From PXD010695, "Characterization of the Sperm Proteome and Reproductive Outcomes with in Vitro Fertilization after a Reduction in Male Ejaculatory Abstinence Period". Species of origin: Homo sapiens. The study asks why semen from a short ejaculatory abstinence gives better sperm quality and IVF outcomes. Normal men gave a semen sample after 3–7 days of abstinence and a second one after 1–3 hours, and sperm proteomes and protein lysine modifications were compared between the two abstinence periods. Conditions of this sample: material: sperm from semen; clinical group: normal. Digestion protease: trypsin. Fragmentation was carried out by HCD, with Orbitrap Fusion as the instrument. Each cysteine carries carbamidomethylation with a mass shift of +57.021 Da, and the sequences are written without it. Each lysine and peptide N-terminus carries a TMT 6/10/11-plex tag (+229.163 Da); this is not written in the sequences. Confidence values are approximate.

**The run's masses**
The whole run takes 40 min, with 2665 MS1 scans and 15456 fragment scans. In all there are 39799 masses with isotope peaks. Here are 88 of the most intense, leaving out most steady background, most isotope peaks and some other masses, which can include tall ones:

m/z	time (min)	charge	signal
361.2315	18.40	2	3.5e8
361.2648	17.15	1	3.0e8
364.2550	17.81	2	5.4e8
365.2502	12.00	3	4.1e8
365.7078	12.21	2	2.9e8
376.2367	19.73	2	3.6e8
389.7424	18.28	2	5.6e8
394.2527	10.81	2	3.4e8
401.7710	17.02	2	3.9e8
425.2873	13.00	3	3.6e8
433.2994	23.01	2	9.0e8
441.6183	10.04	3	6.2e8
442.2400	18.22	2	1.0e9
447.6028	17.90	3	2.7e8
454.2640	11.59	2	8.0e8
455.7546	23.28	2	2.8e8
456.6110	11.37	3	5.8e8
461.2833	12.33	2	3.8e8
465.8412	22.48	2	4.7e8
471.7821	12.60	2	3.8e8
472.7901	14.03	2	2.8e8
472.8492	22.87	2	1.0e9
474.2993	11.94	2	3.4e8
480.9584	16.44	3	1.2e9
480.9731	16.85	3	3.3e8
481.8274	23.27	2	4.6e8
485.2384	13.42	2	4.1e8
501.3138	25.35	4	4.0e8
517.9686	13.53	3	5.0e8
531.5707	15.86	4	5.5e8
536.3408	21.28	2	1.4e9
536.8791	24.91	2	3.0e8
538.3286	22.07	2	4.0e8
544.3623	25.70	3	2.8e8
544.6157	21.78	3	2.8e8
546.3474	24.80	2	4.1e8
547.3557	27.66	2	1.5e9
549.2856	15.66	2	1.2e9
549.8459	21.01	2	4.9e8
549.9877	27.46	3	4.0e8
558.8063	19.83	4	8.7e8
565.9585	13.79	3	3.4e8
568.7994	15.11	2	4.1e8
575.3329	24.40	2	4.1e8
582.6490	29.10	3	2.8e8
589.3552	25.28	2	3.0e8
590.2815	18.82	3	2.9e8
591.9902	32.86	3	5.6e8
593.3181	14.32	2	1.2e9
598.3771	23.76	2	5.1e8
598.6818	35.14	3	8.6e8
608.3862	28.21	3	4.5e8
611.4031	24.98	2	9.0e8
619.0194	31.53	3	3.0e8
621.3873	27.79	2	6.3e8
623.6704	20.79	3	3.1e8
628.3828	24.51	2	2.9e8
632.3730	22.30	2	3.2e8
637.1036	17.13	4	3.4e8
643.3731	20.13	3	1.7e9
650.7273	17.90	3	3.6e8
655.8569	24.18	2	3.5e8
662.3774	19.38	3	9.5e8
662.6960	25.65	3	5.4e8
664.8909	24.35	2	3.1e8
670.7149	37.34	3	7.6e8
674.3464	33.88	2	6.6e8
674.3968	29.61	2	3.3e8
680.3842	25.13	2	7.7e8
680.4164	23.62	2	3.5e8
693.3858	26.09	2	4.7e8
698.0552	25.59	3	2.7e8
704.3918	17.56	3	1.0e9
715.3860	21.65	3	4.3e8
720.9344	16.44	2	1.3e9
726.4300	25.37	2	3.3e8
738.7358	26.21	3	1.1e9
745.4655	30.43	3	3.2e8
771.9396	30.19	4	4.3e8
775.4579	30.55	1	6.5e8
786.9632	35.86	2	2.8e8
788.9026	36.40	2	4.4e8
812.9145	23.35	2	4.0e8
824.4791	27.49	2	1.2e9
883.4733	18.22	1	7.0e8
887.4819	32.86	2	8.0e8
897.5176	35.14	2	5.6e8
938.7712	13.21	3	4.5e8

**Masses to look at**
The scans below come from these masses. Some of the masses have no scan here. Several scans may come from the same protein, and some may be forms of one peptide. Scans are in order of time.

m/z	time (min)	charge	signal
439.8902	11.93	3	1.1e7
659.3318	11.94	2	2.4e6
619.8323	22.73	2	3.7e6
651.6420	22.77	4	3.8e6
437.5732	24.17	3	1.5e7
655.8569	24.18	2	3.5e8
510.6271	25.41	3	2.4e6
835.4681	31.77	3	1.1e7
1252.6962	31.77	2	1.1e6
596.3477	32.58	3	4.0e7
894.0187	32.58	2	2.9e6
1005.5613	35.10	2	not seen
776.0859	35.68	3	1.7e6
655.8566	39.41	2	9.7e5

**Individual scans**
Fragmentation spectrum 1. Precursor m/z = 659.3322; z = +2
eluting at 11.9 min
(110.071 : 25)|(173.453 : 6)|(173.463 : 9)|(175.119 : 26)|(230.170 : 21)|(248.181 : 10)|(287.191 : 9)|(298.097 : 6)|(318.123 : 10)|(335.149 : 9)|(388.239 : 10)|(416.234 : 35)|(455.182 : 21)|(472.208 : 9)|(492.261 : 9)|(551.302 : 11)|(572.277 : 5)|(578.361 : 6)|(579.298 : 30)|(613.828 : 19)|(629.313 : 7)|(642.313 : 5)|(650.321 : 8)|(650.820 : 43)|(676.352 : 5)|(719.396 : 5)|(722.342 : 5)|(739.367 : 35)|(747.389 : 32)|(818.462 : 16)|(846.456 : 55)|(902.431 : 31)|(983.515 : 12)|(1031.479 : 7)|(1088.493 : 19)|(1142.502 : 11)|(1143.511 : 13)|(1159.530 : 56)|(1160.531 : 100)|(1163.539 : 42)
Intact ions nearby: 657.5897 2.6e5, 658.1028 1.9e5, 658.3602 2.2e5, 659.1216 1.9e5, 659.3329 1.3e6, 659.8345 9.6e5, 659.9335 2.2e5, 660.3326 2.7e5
Candidate: GEYPAVHCR
How sure: very high
Source protein: Solute carrier family 15 member 2 (SLC15A2, Q16348)
Peak labels: 110.071: immonium H, 175.119: y1+, 230.170: intact tag, 287.191: b1+, 298.097: internal HC, 318.123: y2-NH3+, 335.149: y2+, 388.239: a2+, 416.234: b2+, 455.182: y3-NH3+, 472.208: y3+, 492.261: b7++, 551.302: a3+, 572.277: b8++, 579.298: b3+, 642.313: y5+, 650.321: p-H2O++, 650.820: p-NH3++, 676.352: b4+, 719.396: a5+, 722.342: y6-NH3+, 739.367: y6+, 747.389: b5+, 818.462: a6+, 846.456: b6+, 902.431: y7+, 983.515: b7+, 1031.479: y8+

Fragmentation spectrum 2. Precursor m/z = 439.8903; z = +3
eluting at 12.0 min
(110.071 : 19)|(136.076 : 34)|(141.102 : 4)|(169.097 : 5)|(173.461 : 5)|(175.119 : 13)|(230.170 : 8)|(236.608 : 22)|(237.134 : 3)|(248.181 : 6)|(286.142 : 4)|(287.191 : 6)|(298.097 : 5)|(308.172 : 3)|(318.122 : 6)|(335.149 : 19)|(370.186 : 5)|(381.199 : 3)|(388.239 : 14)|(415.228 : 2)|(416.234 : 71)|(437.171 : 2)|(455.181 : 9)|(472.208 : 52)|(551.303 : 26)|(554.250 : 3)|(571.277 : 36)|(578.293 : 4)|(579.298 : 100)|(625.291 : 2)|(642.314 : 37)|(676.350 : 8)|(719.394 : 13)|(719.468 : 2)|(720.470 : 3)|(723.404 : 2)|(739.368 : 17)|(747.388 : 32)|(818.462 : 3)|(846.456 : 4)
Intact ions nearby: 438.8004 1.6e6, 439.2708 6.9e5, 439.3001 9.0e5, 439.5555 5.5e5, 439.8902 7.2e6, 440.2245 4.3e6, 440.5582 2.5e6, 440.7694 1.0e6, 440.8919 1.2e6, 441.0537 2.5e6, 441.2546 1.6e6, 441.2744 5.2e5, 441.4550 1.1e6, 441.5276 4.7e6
Same neutral mass as scan 1, in a different charge state and at about the same time. Shared peaks include scan 1's b4+, b5+, b6+, y1+, y2+, y3+, y5+ and y6+.
Candidate: GEYPAVHCR
How sure: very high
Source protein: Solute carrier family 15 member 2 (SLC15A2, Q16348)
Peak labels: 110.071: immonium H, 136.076: immonium Y, 141.102: internal PA-CO, 169.097: internal PA, 175.119: y1+, 230.170: intact tag, 236.608: y3++, 237.134: internal VH, 286.142: y4++, 287.191: b1+, 298.097: internal HC, 308.172: internal AVH, 318.122: y2-NH3+, 335.149: y2+, 370.186: y6++, 388.239: a2+, 416.234: b2+, 455.181: y3-NH3+, 472.208: y3+, 551.303: a3+, 554.250: y4-NH3+, 571.277: y4+, 579.298: b3+, 625.291: y5-NH3+, 642.314: y5+, 676.350: b4+, 719.394: a5+, 739.368: y6+, 747.388: b5+, 818.462: a6+, 846.456: b6+

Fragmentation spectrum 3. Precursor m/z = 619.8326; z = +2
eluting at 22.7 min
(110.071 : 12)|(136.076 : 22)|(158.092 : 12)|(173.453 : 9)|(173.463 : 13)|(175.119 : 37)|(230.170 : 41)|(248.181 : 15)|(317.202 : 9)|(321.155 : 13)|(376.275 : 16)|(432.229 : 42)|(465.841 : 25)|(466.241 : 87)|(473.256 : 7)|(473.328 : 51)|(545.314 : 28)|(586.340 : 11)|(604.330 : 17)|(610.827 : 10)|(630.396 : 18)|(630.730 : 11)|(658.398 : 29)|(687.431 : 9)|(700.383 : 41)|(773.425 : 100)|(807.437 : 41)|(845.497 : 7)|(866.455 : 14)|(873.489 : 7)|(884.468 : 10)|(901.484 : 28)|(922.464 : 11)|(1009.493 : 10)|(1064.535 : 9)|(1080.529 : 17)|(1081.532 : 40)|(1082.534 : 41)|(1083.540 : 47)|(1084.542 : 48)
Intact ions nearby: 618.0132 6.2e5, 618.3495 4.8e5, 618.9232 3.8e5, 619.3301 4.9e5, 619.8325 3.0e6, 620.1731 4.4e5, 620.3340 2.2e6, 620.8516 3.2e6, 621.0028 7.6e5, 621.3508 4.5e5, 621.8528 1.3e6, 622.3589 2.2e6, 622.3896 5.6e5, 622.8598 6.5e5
Candidate: SDLLDQYR
How sure: very high
Source protein: Cilia- and flagella-associated protein 184 (CFAP184, Q2M329)
Peak labels: 136.076: immonium Y, 158.092: y1-NH3+, 175.119: y1+, 230.170: intact tag, 317.202: b1+, 321.155: y2-NH3+, 432.229: b2+, 466.241: y3+, 545.314: b3+, 610.827: p-H2O++, 658.398: b4+, 773.425: b5+, 807.437: y6+, 873.489: a6+, 901.484: b6+, 922.464: y7+

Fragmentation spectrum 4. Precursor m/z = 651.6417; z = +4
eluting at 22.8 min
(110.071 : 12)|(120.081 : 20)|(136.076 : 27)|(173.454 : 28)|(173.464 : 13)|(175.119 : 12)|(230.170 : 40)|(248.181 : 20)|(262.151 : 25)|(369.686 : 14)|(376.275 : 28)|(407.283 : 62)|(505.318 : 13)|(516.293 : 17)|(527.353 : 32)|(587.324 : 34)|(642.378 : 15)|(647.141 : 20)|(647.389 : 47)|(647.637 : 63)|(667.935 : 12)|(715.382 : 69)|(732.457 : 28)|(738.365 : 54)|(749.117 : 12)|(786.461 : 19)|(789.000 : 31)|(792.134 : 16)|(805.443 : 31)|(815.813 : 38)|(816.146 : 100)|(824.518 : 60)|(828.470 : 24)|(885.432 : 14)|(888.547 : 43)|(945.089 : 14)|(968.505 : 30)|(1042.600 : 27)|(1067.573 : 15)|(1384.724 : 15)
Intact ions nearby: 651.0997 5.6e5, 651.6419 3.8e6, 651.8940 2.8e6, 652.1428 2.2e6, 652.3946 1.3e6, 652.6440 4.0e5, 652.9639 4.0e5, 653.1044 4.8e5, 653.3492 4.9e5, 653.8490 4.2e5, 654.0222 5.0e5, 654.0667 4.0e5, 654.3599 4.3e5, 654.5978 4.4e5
Candidate: EVEQIQALEDKKEK
How sure: very high
Source protein: Cilia- and flagella-associated protein 184 (CFAP184, Q2M329)
Peak labels: 230.170: intact tag, 376.275: y1+, 407.283: y4+++, 505.318: y2+, 587.324: b3+, 647.141: p-H2O++++, 647.389: p-NH3++++, 647.637: p-NH3++++ iso1, 667.935: y5++, 715.382: b4+, 732.457: y6++, 749.117: y13+++, 789.000: y7++, 824.518: y8++, 828.470: b5+, 888.547: y9++, 945.089: y10++, 1384.724: b10+

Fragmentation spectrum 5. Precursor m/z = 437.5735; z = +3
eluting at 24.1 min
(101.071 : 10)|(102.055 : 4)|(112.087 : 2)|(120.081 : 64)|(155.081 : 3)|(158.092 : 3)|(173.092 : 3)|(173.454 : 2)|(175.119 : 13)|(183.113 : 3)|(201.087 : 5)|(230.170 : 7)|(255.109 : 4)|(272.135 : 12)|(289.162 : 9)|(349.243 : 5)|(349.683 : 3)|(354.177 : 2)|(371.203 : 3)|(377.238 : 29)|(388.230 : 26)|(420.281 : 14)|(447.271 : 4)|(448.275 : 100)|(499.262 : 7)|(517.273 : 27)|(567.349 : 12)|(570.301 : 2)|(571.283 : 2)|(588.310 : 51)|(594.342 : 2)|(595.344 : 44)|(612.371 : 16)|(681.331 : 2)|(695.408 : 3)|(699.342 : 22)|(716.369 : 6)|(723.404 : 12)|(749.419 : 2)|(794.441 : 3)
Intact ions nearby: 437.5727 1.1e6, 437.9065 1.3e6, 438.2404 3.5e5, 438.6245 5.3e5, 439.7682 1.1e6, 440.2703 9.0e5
Candidate: FAFQAEVNR
How sure: very high
Source protein: Endoplasmin (HSP90B1, P14625)
Peak labels: 101.071: immonium Q, 102.055: immonium E, 112.087: immonium R-NH3, 120.081: immonium F, 158.092: y1-NH3+, 173.092: internal AE-CO, 175.119: y1+, 201.087: internal AE, 230.170: intact tag, 272.135: y2-NH3+, 289.162: y2+, 349.243: a1+, 349.683: y6-H2O++, 371.203: y3-NH3+, 377.238: b1+, 388.230: y3+, 420.281: a2+, 448.275: b2+, 499.262: y4-H2O+, 517.273: y4+, 567.349: a3+, 570.301: y5-H2O+, 571.283: y5-NH3+, 588.310: y5+, 595.344: b3+, 695.408: a4+, 699.342: y6-NH3+, 716.369: y6+, 723.404: b4+, 794.441: b5+

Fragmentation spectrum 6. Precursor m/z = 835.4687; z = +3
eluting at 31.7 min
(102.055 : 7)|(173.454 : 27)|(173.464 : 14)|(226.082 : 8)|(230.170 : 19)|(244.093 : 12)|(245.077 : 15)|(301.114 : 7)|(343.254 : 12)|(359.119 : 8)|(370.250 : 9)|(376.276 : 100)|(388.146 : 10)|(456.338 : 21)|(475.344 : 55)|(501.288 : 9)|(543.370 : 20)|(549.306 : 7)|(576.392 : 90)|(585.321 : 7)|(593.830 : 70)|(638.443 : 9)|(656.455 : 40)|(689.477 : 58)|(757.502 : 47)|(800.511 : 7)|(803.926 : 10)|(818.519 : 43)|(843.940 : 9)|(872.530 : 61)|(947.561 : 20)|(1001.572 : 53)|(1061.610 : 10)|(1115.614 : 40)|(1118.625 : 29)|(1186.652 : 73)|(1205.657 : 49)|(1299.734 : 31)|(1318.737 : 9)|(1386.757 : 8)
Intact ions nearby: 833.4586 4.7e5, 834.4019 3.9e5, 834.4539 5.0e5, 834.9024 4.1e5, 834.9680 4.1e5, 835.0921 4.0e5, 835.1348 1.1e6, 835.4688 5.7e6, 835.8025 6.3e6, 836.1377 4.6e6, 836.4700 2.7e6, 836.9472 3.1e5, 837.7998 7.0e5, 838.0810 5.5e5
Candidate: LISLTDENALSGNEELTVK
How sure: very high
Source protein: Endoplasmin (HSP90B1, P14625)
Peak labels: 102.055: immonium E, 226.082: internal EN-H2O, 230.170: intact tag, 244.093: internal EN, 245.077: internal DE, 301.114: internal GNE, 343.254: b1+, 359.119: internal DEN, 376.276: y1+, 388.146: internal SGNE, 456.338: b2+, 475.344: y2+, 543.370: b3+, 576.392: y3+, 638.443: b4-H2O+, 656.455: b4+, 689.477: y4+, 757.502: b5+, 800.511: y5-H2O+, 818.519: y5+, 872.530: b6+, 947.561: y6+, 1001.572: b7+, 1061.610: y7+, 1115.614: b8+, 1118.625: y8+, 1186.652: b9+, 1205.657: y9+, 1299.734: b10+, 1318.737: y10+, 1386.757: b11+

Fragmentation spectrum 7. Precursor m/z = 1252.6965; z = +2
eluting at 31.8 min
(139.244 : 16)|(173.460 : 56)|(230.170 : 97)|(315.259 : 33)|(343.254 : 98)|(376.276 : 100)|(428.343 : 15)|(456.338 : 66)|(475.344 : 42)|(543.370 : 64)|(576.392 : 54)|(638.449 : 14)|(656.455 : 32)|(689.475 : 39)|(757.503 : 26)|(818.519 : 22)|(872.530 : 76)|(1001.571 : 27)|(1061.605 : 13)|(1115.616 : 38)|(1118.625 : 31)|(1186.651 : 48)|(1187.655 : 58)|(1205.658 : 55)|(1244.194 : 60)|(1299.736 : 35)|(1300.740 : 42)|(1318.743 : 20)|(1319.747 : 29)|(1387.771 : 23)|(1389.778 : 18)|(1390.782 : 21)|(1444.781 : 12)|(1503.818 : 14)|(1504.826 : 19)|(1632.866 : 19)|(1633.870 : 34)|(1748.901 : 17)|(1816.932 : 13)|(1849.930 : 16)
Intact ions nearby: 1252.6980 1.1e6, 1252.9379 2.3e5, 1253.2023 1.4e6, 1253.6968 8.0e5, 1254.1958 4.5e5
The same neutral mass as scan 6, in a different charge state and at about the same time. Shared peaks include scan 6's y2+, y3+, y4+, y5+, y7+, y8+, y9+ and y10+.
Candidate: LISLTDENALSGNEELTVK
How sure: very high
Source protein: Endoplasmin (HSP90B1, P14625)
Peak labels: 230.170: intact tag, 315.259: a1+, 343.254: b1+, 376.276: y1+, 428.343: a2+, 456.338: b2+, 475.344: y2+, 543.370: b3+, 576.392: y3+, 638.449: b4-H2O+, 656.455: b4+, 689.475: y4+, 757.503: b5+, 818.519: y5+, 872.530: b6+, 1001.571: b7+, 1061.605: y7+, 1115.616: b8+, 1118.625: y8+, 1186.651: b9+, 1187.655: y9-H2O+, 1205.658: y9+, 1244.194: p-NH3++, 1299.736: b10+, 1300.740: y10-H2O+, 1318.743: y10+, 1319.747: y10+ iso1, 1389.778: y11+, 1390.782: y11+ iso1, 1503.818: y12+, 1504.826: y12+ iso1, 1632.866: y13+, 1633.870: y13+ iso1

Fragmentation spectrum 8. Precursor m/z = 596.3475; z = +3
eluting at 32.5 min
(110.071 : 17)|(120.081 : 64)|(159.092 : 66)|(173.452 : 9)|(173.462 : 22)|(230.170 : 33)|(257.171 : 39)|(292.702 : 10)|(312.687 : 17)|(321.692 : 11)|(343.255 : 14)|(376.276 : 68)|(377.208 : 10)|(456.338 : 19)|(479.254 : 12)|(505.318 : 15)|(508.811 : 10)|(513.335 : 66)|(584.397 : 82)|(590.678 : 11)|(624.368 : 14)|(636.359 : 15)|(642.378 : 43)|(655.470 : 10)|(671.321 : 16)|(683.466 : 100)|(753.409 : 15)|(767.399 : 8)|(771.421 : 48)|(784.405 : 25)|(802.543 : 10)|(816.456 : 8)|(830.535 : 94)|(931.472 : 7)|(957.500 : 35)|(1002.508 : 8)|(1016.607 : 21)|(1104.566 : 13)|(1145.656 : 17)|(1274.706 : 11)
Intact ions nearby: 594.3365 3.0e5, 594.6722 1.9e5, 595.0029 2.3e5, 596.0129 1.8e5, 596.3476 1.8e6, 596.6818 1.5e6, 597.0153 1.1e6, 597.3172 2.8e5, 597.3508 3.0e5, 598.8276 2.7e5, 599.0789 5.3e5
Candidate: ILQVFWEEHK
How sure: very high
Source protein: Protein chibby homolog 2 (CBY2, Q8NA61)
Peak labels: 110.071: immonium H, 120.081: immonium F, 159.092: immonium W, 230.170: intact tag, 257.171: y2++, 312.687: y3-H2O++, 321.692: y3++, 343.255: b1+, 376.276: y1+, 377.208: y4-H2O++, 456.338: b2+, 479.254: y5++, 513.335: y2+, 584.397: b3+, 624.368: y3-H2O+, 642.378: y3+, 655.470: a4+, 683.466: b4+, 753.409: y4-H2O+, 771.421: y4+, 802.543: a5+, 830.535: b5+, 957.500: y5+, 1016.607: b6+, 1104.566: y6+, 1145.656: b7+, 1274.706: b8+

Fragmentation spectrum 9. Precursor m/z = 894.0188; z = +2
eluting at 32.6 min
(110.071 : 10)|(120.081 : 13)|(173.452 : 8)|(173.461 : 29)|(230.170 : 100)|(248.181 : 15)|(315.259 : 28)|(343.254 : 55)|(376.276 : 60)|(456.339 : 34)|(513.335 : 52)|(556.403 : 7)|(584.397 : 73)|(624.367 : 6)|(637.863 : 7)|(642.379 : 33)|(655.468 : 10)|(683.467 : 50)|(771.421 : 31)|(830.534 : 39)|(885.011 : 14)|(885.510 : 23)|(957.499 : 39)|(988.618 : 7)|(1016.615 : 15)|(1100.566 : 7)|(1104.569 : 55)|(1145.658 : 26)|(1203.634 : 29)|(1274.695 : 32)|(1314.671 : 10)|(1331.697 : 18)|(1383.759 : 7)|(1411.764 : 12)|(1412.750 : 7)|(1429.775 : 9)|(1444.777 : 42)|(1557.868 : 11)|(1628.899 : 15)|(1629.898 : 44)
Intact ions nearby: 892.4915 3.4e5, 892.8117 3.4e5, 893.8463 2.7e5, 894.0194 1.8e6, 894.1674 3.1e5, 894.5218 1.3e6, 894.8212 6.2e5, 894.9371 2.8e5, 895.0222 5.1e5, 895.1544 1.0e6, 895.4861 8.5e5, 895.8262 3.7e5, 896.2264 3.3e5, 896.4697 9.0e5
Same neutral mass as scan 8, in a different charge state and at about the same time. Shared peaks include scan 8's b7+, b8+, y1+, y2+, y3+, y4+, y5+ and y6+.
Candidate: ILQVFWEEHK
How sure: very high
Source protein: Protein chibby homolog 2 (CBY2, Q8NA61)
Peak labels: 110.071: immonium H, 120.081: immonium F, 230.170: intact tag, 315.259: a1+, 343.254: b1+, 376.276: y1+, 456.339: b2+, 513.335: y2+, 556.403: a3+, 584.397: b3+, 624.367: y3-H2O+, 642.379: y3+, 655.468: a4+, 683.467: b4+, 771.421: y4+, 830.534: b5+, 885.011: p-H2O++, 885.510: p-NH3++, 957.499: y5+, 988.618: a6+, 1016.615: b6+, 1104.569: y6+, 1145.658: b7+, 1203.634: y7+, 1274.695: b8+, 1314.671: y8-NH3+, 1331.697: y8+, 1383.759: a9+, 1411.764: b9+, 1444.777: y9+

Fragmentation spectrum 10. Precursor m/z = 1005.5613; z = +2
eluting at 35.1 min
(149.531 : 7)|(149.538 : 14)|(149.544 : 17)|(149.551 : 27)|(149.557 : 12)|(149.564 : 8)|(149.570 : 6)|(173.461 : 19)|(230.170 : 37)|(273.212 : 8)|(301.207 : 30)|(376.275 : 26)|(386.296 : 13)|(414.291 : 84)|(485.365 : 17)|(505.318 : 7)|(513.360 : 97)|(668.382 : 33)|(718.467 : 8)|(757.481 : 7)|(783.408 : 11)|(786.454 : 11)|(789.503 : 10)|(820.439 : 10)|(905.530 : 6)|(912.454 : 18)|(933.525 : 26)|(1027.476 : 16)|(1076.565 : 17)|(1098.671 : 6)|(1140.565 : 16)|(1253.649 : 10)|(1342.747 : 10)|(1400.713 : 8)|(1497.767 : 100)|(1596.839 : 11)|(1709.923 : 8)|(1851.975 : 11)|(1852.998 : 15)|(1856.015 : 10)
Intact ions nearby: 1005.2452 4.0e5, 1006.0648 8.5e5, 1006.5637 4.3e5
Candidate: ALVPFLLDEDYEK
How sure: very high
Source protein: Signal-transducing adaptor protein 2 (STAP2, Q9UGK3)
Peak labels: 230.170: intact tag, 273.212: a1+, 301.207: b1+, 376.275: y1+, 386.296: a2+, 414.291: b2+, 485.365: a3+, 505.318: y2+, 513.360: b3+, 668.382: y3+, 757.481: b5+, 783.408: y4+, 912.454: y5+, 1027.476: y6+, 1098.671: b8+, 1140.565: y7+, 1253.649: y8+, 1342.747: b10+, 1400.713: y9+, 1497.767: y10+, 1596.839: y11+, 1709.923: y12+
Probable second peptide in the scan: GVEITGFPEAQALGLEVFHAGTALK [z=3] - 718.467: y5+, 786.454: b6+, 789.503: y6+, 933.525: b7+

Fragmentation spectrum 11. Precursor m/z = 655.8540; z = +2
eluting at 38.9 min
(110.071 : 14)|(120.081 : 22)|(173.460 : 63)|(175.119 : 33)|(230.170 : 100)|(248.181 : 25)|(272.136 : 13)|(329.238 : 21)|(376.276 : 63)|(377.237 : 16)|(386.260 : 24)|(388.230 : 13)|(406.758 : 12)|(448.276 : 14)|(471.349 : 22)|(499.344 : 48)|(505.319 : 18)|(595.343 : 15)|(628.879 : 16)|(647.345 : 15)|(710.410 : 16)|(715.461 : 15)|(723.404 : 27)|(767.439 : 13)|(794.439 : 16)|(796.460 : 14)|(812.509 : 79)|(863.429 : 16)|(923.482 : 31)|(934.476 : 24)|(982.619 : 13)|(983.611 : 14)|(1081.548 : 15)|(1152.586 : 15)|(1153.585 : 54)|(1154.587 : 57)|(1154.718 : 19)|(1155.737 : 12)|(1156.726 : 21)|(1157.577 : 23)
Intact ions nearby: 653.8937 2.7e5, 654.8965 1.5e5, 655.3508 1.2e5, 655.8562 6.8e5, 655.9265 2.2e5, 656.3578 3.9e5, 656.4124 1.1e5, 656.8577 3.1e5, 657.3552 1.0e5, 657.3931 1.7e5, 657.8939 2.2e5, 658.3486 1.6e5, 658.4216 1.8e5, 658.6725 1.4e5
The same neutral mass as scan 5, at another charge, but 15 min later. The peaks in common include scan 5's b1+, b2+, b3+, b4+, b5+, y1+ and y3+.
Candidate: FAFQAEVNR
How sure: very high
Source protein: Endoplasmin (HSP90B1, P14625)
Peak labels: 120.081: immonium F, 175.119: y1+, 230.170: intact tag, 272.136: y2-NH3+, 377.237: b1+, 388.230: y3+, 448.276: b2+, 595.343: b3+, 647.345: p-NH3++, 723.404: b4+, 794.439: b5+, 863.429: y7+, 923.482: b6+, 934.476: y8+

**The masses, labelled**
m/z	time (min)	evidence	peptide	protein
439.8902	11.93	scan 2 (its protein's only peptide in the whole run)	GEYPAVHCR	SLC15A2 (rests on one peptide)
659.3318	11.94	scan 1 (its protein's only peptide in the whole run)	GEYPAVHCR	SLC15A2 (rests on one peptide)
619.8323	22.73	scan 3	SDLLDQYR	CFAP184
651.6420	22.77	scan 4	EVEQIQALEDKKEK	CFAP184
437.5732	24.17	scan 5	FAFQAEVNR	HSP90B1
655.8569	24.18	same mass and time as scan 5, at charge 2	FAFQAEVNR	HSP90B1
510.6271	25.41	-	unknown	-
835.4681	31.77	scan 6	LISLTDENALSGNEELTVK	HSP90B1
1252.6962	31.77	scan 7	LISLTDENALSGNEELTVK	HSP90B1
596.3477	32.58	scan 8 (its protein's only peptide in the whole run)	ILQVFWEEHK	CBY2 (rests on one peptide)
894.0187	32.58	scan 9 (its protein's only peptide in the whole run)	ILQVFWEEHK	CBY2 (rests on one peptide)
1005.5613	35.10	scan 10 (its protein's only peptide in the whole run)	ALVPFLLDEDYEK	STAP2 (rests on one peptide)
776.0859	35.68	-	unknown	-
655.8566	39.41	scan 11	FAFQAEVNR	HSP90B1

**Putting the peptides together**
- Scans 3 and 4: 2 peptides of Cilia- and flagella-associated protein 184 (CFAP184, Q2M329). These scans cover residues 226-233 and 357-370 of its 555 residues.
- Scans 5, 6, 7 and 11: 2 peptides of Endoplasmin (HSP90B1, P14625). These scans cover residues 76-84 and 117-135 of its 803 residues.